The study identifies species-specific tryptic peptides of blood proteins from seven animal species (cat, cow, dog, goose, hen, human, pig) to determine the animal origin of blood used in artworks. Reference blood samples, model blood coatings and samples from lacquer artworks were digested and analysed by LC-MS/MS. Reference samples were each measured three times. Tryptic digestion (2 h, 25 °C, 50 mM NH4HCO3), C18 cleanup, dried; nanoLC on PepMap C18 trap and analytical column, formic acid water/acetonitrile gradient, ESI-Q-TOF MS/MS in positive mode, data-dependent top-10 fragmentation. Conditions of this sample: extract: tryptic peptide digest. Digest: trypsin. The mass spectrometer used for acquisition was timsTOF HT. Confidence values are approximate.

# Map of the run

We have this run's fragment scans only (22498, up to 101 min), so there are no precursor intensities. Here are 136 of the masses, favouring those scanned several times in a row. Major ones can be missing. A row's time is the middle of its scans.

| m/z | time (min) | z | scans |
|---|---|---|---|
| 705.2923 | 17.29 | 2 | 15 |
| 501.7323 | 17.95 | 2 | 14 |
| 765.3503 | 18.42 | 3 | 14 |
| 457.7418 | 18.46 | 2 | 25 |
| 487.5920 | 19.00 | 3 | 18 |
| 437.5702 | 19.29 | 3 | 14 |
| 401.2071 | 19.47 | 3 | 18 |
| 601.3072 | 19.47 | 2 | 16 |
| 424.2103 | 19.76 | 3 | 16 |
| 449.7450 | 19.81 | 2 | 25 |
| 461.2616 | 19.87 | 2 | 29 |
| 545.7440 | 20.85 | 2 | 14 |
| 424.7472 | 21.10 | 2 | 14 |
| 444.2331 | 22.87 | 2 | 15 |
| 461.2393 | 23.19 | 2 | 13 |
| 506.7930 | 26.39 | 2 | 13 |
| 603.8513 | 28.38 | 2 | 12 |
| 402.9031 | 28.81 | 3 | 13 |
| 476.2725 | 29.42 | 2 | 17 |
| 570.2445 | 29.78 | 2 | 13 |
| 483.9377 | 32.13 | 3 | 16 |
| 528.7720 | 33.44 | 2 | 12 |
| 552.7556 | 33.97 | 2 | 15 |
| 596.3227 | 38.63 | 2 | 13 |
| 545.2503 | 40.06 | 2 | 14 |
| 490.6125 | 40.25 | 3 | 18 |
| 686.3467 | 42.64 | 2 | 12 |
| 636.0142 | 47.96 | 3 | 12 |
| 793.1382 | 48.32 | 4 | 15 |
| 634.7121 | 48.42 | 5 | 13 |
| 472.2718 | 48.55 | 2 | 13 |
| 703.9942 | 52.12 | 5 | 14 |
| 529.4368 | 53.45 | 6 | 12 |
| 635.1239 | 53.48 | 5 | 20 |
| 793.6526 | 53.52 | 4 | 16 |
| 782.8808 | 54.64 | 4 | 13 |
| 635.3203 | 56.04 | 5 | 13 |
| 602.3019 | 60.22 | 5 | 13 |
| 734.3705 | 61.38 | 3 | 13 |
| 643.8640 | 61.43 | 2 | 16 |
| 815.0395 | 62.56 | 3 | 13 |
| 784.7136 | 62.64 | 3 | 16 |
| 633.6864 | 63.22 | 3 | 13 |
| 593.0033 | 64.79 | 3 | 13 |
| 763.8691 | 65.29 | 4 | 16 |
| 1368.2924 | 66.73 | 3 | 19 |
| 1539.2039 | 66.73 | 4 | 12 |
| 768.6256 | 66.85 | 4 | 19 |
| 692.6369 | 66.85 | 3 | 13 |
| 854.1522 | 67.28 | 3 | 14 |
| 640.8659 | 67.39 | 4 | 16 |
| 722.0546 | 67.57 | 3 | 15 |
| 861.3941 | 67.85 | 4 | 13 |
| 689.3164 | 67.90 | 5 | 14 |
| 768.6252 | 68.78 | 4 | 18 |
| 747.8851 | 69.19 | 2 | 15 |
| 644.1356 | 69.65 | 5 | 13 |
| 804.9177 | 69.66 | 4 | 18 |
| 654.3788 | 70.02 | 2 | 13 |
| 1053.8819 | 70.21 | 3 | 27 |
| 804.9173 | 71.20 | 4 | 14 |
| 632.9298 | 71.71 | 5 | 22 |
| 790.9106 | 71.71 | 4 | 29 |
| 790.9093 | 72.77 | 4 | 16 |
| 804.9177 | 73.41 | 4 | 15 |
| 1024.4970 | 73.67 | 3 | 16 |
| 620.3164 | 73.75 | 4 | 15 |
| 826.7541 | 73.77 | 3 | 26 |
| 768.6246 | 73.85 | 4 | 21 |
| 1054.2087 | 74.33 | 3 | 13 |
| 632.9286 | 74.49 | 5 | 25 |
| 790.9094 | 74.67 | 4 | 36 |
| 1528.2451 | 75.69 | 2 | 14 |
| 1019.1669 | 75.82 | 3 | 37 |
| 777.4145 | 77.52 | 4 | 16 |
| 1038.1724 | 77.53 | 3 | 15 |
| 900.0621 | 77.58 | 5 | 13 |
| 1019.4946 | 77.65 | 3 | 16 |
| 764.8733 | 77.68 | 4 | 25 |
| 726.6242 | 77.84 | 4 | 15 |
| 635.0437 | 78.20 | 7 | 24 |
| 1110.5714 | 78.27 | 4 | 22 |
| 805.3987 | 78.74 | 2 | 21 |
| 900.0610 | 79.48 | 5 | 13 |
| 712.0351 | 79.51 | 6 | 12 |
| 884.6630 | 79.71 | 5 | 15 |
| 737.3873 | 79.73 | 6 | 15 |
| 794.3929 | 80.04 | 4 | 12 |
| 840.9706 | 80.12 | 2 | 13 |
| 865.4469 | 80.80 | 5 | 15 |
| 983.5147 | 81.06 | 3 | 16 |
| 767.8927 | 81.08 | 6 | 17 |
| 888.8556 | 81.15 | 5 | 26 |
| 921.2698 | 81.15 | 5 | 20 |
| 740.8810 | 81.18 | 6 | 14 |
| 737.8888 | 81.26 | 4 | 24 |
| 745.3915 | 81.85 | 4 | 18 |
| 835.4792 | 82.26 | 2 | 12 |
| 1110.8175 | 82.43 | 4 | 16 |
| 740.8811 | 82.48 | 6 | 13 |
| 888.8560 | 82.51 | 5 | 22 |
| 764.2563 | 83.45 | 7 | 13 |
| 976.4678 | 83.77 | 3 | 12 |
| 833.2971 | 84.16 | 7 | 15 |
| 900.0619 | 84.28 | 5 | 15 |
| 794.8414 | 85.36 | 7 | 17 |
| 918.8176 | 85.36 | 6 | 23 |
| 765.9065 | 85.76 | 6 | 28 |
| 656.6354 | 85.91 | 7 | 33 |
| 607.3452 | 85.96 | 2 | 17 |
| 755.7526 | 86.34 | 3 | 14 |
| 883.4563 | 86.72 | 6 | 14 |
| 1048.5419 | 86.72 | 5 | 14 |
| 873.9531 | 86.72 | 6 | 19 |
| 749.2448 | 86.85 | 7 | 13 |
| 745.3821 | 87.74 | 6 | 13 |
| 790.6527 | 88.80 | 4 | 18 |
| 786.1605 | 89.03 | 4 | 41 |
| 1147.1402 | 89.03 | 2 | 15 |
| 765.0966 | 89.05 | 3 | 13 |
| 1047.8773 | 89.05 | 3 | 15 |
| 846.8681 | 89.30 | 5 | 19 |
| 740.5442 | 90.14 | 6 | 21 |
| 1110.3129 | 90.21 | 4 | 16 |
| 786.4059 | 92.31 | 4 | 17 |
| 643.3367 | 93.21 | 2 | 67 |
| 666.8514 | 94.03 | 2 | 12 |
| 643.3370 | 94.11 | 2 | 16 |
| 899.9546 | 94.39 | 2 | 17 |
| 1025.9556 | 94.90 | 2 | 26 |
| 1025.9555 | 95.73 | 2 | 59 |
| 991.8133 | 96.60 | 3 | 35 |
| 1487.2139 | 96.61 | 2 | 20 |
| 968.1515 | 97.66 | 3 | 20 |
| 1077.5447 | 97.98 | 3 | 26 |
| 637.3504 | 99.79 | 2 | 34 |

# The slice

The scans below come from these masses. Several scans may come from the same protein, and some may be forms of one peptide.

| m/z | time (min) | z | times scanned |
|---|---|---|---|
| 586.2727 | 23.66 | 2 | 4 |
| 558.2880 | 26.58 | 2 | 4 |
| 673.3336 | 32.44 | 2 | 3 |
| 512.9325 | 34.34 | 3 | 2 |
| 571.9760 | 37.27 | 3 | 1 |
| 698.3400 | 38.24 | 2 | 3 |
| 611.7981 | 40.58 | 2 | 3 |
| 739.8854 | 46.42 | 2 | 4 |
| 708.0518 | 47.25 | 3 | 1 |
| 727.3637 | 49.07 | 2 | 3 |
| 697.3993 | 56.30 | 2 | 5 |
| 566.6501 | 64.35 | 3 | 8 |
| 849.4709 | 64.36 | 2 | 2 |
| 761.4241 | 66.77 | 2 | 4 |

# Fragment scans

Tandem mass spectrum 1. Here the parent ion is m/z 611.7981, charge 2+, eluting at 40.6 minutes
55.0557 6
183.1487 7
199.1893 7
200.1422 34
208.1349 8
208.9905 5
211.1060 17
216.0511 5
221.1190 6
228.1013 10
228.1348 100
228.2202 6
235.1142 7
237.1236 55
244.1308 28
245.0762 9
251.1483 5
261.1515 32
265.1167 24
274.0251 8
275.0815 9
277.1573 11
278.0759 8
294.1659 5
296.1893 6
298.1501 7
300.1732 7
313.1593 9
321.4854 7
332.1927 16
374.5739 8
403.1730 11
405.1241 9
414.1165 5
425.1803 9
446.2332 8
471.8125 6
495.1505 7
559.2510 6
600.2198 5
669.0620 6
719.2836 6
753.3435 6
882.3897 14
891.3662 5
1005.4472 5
Peak labels:
| m/z | ion |
|---|---|
| 261.15 | y2 +NK |
| 332.19 | y3 +A |
| 753.34 | y6 +NC(cam)F |
| 882.39 | y7 +E |
| 228.13 | b2 +IN |
| 244.13 | y2-NH3 |
| 211.11 | b2-NH3 |
| 200.14 | a2 |
| 275.08 | internal NC(cam) |
Peptide call: INIENC(cam)FANK (confident, 99%)
Source protein: Pregnancy zone protein-like (PZP, A0ABI7YCX2)

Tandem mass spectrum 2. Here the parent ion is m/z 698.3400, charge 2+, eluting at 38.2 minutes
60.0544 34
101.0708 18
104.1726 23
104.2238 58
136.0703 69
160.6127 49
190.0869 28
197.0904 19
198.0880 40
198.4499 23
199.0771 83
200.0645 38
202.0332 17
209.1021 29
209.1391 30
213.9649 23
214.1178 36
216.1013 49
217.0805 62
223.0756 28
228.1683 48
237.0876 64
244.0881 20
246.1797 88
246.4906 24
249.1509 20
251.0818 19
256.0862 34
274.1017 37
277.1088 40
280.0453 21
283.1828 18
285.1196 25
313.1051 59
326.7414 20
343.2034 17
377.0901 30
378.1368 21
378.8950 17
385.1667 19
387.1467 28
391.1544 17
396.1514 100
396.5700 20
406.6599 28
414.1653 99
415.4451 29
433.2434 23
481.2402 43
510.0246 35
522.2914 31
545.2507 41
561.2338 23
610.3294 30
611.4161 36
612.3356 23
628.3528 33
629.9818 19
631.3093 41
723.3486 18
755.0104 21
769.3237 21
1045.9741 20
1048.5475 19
Peak labels:
| m/z | ion |
|---|---|
| 246.18 | y2 +VK |
| 522.29 | y4 +FE |
| 217.08 | b2 +ES |
| 274.10 | b3 +G |
| 545.25 | b6 +GTL |
| 228.17 | y2-H2O |
| 101.07 | immonium Q |
Peptide call: ESGGTLQNSFEVK (tentative, 45%) or another sequence or form (tentative, 55%)
Source protein: Pregnancy zone protein-like (PZP, A0ABI7YCX2), if the peptide is right

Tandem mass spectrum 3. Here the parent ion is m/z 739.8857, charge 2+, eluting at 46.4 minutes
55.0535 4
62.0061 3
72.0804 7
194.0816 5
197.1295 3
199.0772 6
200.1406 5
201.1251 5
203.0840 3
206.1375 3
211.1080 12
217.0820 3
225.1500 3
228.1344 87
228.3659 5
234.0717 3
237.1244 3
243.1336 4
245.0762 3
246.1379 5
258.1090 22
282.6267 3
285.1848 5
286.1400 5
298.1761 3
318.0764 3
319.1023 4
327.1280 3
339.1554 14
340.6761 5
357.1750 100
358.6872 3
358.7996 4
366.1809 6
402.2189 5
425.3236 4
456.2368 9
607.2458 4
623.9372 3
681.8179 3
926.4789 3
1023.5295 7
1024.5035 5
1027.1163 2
Peak labels:
| m/z | ion |
|---|---|
| 926.48 | y7 |
| 1023.53 | y8 +P |
| 228.13 | b2 +VQ |
| 357.18 | b3 +E |
| 456.24 | b4 +V |
| 211.11 | b2-NH3 |
| 200.14 | a2 |
| 197.13 | internal VP |
| 201.13 | internal SL |
| 258.11 | internal QE |
| 298.18 | internal PSL |
| 72.08 | immonium V |
Peptide call: VQEVPSLYYQPR (fairly confident, 90%)
Source protein: Pregnancy zone protein-like (PZP, A0ABI7YCX2)

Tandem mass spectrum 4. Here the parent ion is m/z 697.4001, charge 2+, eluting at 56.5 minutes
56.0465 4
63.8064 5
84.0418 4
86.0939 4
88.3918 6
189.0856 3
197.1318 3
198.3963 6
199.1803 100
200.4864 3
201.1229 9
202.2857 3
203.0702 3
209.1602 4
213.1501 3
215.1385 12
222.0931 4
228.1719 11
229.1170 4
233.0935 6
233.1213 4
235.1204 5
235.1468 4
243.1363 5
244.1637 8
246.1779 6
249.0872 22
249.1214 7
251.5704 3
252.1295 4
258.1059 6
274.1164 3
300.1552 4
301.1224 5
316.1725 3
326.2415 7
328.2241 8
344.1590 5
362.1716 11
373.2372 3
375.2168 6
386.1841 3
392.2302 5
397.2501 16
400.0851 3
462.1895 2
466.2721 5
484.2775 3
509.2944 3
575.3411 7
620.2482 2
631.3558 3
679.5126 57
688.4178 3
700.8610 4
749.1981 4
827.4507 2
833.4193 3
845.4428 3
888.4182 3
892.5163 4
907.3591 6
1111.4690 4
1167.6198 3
Peak labels:
| m/z | ion |
|---|---|
| 246.18 | y2 +VK |
| 375.22 | y3 +E |
| 575.34 | y5 +TV |
| 688.42 | y6 +I |
| 892.52 | y8 +GF |
| 1167.62 | y11 +TSS |
| 328.22 | b3 +LLT |
| 228.17 | y2-H2O |
| 397.25 | b4-H2O |
| 484.28 | b5-H2O |
| 199.18 | a2 |
| 86.09 | immonium L/I |
Peptide call: LLTSSGFITVEVK (confident, 99%)
Source protein: Pregnancy zone protein-like (PZP, A0ABI7YCX2)

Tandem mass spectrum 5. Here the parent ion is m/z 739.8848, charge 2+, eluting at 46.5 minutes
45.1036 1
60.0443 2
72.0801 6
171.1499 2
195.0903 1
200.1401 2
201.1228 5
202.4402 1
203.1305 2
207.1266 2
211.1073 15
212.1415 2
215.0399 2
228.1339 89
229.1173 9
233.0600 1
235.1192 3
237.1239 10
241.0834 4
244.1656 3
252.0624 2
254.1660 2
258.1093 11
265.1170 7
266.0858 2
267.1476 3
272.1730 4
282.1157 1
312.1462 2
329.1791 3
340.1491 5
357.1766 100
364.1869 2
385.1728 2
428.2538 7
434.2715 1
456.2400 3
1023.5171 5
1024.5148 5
Same precursor as scan 3 and at about the same time. The peaks in common include that scan's b2, b3, b4 and y8.
Peak labels:
| m/z | ion |
|---|---|
| 272.17 | y2 +PR |
| 1023.52 | y8 |
| 228.13 | b2 +VQ |
| 357.18 | b3 +E |
| 456.24 | b4 +V |
| 211.11 | b2-NH3 |
| 340.15 | b3-NH3 |
| 200.14 | a2 |
| 329.18 | a3 |
| 201.12 | internal SL |
| 229.12 | internal EV |
| 258.11 | internal QE |
| 364.19 | internal SLY |
| 60.04 | immonium S |
| 72.08 | immonium V |
| 1024.51 | y8 iso1 |
Peptide call: VQEVPSLYYQPR (fairly confident, 90%)
Source protein: Pregnancy zone protein-like (PZP, A0ABI7YCX2)

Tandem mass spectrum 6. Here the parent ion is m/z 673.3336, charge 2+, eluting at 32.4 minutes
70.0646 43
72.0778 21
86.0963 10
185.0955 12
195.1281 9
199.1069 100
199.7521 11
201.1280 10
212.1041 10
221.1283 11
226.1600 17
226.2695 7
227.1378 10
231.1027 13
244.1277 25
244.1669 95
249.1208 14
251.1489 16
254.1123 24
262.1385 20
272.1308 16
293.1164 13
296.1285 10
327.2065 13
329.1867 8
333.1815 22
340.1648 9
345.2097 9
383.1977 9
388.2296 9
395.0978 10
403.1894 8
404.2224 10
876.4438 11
Peak labels:
| m/z | ion |
|---|---|
| 333.18 | y3 +ASR |
| 876.44 | y8 |
| 199.11 | b2 +PT |
| 383.20 | b4 +PS |
| 70.06 | immonium P |
| 72.08 | immonium V |
| 86.10 | immonium L/I |
Peptide call: PTPSSEDLSVASR (tentative, 45%) or another sequence or form (tentative, 55%)
Source protein: Pregnancy zone protein-like (PZP, A0ABI7YCX2), if the peptide is right

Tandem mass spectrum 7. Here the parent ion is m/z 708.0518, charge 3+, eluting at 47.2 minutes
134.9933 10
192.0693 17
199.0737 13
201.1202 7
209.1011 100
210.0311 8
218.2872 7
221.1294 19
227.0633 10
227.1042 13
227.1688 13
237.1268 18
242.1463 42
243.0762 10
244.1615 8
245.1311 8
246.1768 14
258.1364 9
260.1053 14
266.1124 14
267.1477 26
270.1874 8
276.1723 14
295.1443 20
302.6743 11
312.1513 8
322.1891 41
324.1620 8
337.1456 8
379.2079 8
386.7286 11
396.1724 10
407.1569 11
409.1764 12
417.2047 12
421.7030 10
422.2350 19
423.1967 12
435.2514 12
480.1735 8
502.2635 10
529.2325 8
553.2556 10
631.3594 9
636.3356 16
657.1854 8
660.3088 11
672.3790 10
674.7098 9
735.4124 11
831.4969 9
Peak labels:
| m/z | ion |
|---|---|
| 422.24 | y4 |
| 636.34 | y6 +VD |
| 735.41 | y7 +V |
| 209.10 | b2 +AH |
| 322.19 | b3 +I |
| 379.21 | b4 +G |
| 386.73 | b8²⁺ |
| 435.25 | b9²⁺ +P |
| 276.17 | y2-H2O |
Peptide call: AHIGKPAPPFQATAVVDGAFK (fairly confident, 90%)
Source protein: Peroxiredoxin-2 (PRDX2, A0A8C0NTH2, Canis lupus)

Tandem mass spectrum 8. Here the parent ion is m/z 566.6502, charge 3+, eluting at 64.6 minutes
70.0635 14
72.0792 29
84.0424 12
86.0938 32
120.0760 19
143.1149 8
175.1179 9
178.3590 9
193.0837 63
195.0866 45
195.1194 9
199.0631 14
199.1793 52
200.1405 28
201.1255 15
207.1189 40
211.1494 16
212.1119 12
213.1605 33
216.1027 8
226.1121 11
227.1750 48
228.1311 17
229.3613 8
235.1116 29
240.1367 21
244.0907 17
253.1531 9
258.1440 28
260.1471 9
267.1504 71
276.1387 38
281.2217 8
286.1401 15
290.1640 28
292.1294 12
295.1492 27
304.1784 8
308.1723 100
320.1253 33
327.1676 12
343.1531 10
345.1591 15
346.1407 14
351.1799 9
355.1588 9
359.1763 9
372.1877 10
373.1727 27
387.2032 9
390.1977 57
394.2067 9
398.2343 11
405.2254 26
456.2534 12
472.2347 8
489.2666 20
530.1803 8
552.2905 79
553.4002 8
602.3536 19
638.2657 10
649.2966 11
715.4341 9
Peak labels:
| m/z | ion |
|---|---|
| 390.20 | y3 +NEK |
| 489.27 | y4 +V |
| 602.35 | y5 +L |
| 715.43 | y6 +L |
| 195.09 | b2 +HG |
| 308.17 | b3 +L |
| 405.23 | b4 +P |
| 552.29 | b5 +F |
| 258.14 | y2-H2O |
| 372.19 | y3-H2O |
| 373.17 | y3-NH3 |
| 472.23 | y4-NH3 |
| 290.16 | b3-H2O |
| 70.06 | immonium P |
| 72.08 | immonium V |
| 86.09 | immonium L/I |
Peptide call: HGLPFFGQVLLVNEK (confident, 99%)
Source protein: Pregnancy zone protein-like (PZP, A0ABI7YCX2)

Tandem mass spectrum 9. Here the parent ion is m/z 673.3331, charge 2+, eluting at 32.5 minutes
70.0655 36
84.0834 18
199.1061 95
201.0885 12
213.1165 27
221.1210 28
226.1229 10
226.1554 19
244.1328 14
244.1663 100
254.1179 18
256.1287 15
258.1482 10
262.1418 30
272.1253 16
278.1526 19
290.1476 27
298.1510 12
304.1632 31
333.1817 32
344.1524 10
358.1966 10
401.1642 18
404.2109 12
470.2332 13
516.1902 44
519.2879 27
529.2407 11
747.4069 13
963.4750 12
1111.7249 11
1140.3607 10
Peak labels:
| m/z | ion |
|---|---|
| 333.18 | y3 +ASR |
| 519.29 | y5 +SV |
| 747.41 | y7 +DL |
| 963.48 | y9 +SE |
| 199.11 | b2 +PT |
| 470.23 | b5 +PSS |
| 278.15 | b3-H2O |
| 272.13 | internal PSS |
| 401.16 | internal PSSE |
| 516.19 | internal PSSED |
| 70.07 | immonium P |
Peptide call: PTPSSEDLSVASR (confident, 99%)
Source protein: Pregnancy zone protein-like (PZP, A0ABI7YCX2)

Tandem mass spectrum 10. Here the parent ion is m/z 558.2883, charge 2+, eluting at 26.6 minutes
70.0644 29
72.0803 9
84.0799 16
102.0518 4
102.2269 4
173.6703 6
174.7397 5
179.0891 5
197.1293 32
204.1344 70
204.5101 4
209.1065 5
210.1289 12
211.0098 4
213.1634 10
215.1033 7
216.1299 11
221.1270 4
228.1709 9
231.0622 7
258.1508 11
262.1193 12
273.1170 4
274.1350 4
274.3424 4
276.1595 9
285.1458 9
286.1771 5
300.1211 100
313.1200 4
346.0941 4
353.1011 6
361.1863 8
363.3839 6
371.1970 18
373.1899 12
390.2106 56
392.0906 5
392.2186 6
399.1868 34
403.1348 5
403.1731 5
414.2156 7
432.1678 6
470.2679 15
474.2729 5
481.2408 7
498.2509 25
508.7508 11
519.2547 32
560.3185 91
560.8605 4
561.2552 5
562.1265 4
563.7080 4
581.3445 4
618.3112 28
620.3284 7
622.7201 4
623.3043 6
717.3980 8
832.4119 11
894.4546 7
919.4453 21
Peak labels:
| m/z | ion |
|---|---|
| 390.21 | y4 |
| 519.25 | y5 +E |
| 618.31 | y6 +V |
| 717.40 | y7 +V |
| 832.41 | y8 +D |
| 919.45 | y9 +S |
| 508.75 | y10²⁺ +P |
| 197.13 | b2 +VP |
| 399.19 | b4 +SD |
| 498.25 | b5 +V |
| 373.19 | y4-NH3 |
| 300.12 | internal PSD |
| 70.06 | immonium P |
| 72.08 | immonium V |
Peptide call: VPSDVVEGSAR (confident, 99%)
Source protein: Pregnancy zone protein-like (PZP, A0ABI7YCX2)

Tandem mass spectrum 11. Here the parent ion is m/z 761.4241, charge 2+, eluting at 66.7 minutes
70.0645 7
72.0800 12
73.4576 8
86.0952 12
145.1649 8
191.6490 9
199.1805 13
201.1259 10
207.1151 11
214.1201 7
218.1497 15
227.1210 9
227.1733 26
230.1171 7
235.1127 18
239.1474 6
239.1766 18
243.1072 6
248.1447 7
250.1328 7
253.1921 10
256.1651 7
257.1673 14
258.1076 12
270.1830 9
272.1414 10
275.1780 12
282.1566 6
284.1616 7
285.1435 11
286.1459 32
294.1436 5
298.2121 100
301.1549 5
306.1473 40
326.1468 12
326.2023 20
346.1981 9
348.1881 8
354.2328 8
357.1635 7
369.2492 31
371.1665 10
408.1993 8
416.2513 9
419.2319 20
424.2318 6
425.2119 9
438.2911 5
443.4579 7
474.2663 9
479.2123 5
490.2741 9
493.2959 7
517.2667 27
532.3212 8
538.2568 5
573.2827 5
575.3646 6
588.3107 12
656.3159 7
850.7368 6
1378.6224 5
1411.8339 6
Peak labels:
| m/z | ion |
|---|---|
| 218.15 | y2 +AK |
| 517.27 | y5 +GNQ |
| 588.31 | y6 +A |
| 298.21 | b3 +ALL |
| 369.25 | b4 +A |
| 201.13 | y2-NH3 |
| 243.11 | internal AGN |
| 256.17 | internal ALA |
| 306.15 | internal AYA |
| 371.17 | internal AGNQ |
| 86.10 | immonium L/I |
Peptide call: ALLAYAFALAGNQAK (fairly confident, 90%)
Source protein: Pregnancy zone protein-like (PZP, A0ABI7YCX2)

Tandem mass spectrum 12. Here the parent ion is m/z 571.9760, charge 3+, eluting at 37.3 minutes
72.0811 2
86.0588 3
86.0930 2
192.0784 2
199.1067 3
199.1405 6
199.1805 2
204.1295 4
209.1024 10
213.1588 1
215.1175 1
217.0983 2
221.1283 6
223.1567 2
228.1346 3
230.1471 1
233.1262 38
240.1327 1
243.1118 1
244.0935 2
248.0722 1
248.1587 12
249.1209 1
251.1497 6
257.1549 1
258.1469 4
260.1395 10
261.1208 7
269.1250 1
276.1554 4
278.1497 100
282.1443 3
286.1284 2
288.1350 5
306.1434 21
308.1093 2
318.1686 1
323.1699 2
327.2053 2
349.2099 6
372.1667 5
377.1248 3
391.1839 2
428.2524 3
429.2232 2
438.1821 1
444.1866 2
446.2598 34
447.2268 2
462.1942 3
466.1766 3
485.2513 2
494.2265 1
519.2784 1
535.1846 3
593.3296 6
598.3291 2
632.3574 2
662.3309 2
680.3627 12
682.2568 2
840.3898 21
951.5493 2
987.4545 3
Peak labels:
| m/z | ion |
|---|---|
| 276.16 | y2 +EK |
| 391.18 | y3 +D |
| 519.28 | y4 +K |
| 260.14 | y4²⁺ |
| 632.36 | y5 +L |
| 209.10 | b2 +AH |
| 372.17 | b3 +Y |
| 485.25 | b4 +I |
| 598.33 | b5 +L |
| 258.15 | y2-H2O |
| 428.25 | y7-H2O²⁺ |
Peptide call: AHYILNEQILKDEK (fairly confident, 90%)
Source protein: Pregnancy zone protein-like (PZP, A0ABI7YCX2)

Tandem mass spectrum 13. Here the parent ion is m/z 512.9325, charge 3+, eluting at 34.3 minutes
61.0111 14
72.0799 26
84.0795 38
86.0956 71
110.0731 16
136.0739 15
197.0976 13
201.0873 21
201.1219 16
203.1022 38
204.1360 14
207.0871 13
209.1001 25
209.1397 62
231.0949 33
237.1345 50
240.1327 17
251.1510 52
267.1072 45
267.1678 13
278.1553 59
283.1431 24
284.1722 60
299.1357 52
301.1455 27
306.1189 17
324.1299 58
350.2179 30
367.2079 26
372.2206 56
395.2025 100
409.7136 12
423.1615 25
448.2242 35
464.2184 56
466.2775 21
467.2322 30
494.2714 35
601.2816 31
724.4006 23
Peak labels:
| m/z | ion |
|---|---|
| 278.16 | y2 +MK |
| 464.22 | y4 +GE |
| 601.28 | y5 +H |
| 301.15 | y5²⁺ |
| 395.20 | b4 |
| 494.27 | b5 +V |
| 240.13 | b3-H2O |
| 367.21 | a4 |
| 466.28 | a5 |
| 306.12 | internal EHG-H2O |
| 324.13 | internal EHG |
| 350.22 | internal IHV |
| 72.08 | immonium V |
| 86.10 | immonium L/I |
| 110.07 | immonium H |
Peptide call: SGIHVLSIEHGEMK (tentative, 55%) or another sequence or form (tentative, 45%)
Source protein: Pregnancy zone protein-like (PZP, A0ABI7YCX2), if the peptide is right

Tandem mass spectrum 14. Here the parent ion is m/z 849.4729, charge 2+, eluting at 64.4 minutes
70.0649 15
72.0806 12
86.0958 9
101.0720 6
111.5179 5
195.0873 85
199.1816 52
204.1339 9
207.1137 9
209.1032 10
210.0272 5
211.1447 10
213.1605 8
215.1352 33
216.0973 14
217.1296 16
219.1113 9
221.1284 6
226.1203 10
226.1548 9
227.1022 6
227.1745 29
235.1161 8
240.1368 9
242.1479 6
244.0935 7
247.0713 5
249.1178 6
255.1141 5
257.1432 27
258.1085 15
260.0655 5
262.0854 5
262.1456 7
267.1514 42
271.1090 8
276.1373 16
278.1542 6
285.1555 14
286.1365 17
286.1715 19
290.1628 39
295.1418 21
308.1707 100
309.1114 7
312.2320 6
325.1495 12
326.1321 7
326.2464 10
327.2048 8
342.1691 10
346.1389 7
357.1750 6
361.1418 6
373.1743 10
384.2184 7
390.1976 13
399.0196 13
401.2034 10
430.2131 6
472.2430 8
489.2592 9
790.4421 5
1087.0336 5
Same neutral mass as scan 8, in a different charge state and at about the same time. The peaks in common include scan 8's b2, b3, y3 and y4.
Peak labels:
| m/z | ion |
|---|---|
| 390.20 | y3 +NEK |
| 489.26 | y4 +V |
| 195.09 | b2 +HG |
| 308.17 | b3 +L |
| 373.17 | y3-NH3 |
| 472.24 | y4-NH3 |
| 290.16 | b3-H2O |
| 285.16 | internal GQV |
| 326.25 | internal VLL |
| 327.20 | internal LVN |
| 70.06 | immonium P |
| 72.08 | immonium V |
| 86.10 | immonium L/I |
| 101.07 | immonium Q |
Peptide call: HGLPFFGQVLLVNEK (fairly confident, 90%)
Source protein: Pregnancy zone protein-like (PZP, A0ABI7YCX2)

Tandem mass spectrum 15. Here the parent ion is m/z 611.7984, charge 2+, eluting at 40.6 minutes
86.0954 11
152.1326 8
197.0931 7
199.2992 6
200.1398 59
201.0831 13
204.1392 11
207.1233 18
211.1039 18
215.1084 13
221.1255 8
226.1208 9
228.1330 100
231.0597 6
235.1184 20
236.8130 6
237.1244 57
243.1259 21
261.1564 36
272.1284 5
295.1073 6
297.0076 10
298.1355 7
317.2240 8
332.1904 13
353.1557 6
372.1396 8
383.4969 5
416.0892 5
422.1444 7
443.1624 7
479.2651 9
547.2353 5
The same precursor as scan 1 and at about the same time. The peaks in common include scan 1's b2, y2 and y3.
Peak labels:
| m/z | ion |
|---|---|
| 261.16 | y2 +NK |
| 332.19 | y3 +A |
| 479.27 | y4 +F |
| 228.13 | b2 +IN |
| 211.10 | b2-NH3 |
| 200.14 | a2 |
| 86.10 | immonium L/I |
Peptide call: INIENC(cam)FANK (fairly confident, 90%)
Source protein: Pregnancy zone protein-like (PZP, A0ABI7YCX2)

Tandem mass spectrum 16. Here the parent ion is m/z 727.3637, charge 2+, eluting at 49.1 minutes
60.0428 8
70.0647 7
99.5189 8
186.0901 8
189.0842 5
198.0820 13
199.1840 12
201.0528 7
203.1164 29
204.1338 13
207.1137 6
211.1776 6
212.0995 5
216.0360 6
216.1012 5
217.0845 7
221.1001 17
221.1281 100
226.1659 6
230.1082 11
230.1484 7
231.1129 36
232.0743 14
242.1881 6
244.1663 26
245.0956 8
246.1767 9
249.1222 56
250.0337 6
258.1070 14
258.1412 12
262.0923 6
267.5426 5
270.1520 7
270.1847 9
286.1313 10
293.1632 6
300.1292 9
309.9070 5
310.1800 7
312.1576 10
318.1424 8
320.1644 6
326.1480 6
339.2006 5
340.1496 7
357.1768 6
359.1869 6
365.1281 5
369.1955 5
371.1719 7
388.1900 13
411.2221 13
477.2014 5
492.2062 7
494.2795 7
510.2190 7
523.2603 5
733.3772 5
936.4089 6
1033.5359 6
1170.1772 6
Peak labels:
| m/z | ion |
|---|---|
| 310.18 | y2 +YK |
| 411.22 | y3 +T |
| 249.12 | b2 +FT |
| 510.22 | b5 +SSS |
| 231.11 | b2-H2O |
| 318.14 | b3-H2O |
| 492.21 | b5-H2O |
| 221.13 | a2 |
Peptide call: FTSSSFTVSVTYK (tentative, 60%) or another sequence or form (tentative, 40%)
Source protein: Pregnancy zone protein-like (PZP, A0ABI7YCX2), if the peptide is right

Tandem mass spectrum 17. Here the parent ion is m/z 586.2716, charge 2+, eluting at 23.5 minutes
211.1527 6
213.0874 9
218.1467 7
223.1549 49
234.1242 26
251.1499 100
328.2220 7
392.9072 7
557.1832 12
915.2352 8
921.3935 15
Peak labels:
| m/z | ion |
|---|---|
| 218.15 | y2 +AK |
| 921.39 | y8 |
| 251.15 | b2 +LH |
| 223.15 | a2 |
| 213.09 | internal PD |
| 557.18 | internal PDDND |
Peptide call: LHPDDNDFAK (tentative, 60%) or another sequence or form (tentative, 40%)
Source protein: Lipocalin/cytosolic fatty-acid binding domain-containing protein (LOC109496317, A0ABI7VUI2), if the peptide is right

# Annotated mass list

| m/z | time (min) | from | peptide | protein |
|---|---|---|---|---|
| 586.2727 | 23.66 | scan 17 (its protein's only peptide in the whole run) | LHPDDNDFAK (uncertain) | Lipocalin/cytosolic fatty-acid binding domain-containing protein (A0ABI7VUI2), if the peptide is right (rests on one peptide) |
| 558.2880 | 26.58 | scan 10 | VPSDVVEGSAR | PZP |
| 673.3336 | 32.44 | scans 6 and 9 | PTPSSEDLSVASR | PZP |
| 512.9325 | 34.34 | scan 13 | SGIHVLSIEHGEMK (uncertain) | PZP, if the peptide is right |
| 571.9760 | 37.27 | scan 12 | AHYILNEQILKDEK | PZP |
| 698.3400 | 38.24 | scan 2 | ESGGTLQNSFEVK (only a guess) | PZP, if the peptide is right |
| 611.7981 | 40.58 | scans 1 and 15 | INIENC(cam)FANK | PZP |
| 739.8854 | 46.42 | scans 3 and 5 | VQEVPSLYYQPR | PZP |
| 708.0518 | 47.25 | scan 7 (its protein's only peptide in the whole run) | AHIGKPAPPFQATAVVDGAFK | PRDX2 (rests on one peptide) |
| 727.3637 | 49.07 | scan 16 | FTSSSFTVSVTYK (uncertain) | PZP, if the peptide is right |
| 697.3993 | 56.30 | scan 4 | LLTSSGFITVEVK | PZP |
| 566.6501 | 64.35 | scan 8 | HGLPFFGQVLLVNEK | PZP |
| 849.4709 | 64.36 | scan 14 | HGLPFFGQVLLVNEK | PZP |
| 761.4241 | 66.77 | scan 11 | ALLAYAFALAGNQAK | PZP |

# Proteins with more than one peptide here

- Scans 1, 3, 4, 5, 8, 9, 10, 11, 12, 14 and 15: 8 peptides of Pregnancy zone protein-like (PZP, A0ABI7YCX2). These scans cover residues 93-105, 359-373, 476-489, 556-565, 942-952, 1156-1170, 1197-1208 and 1229-1241 of its 1485 residues. Scans 2, 6, 13 and 16 may belong here too.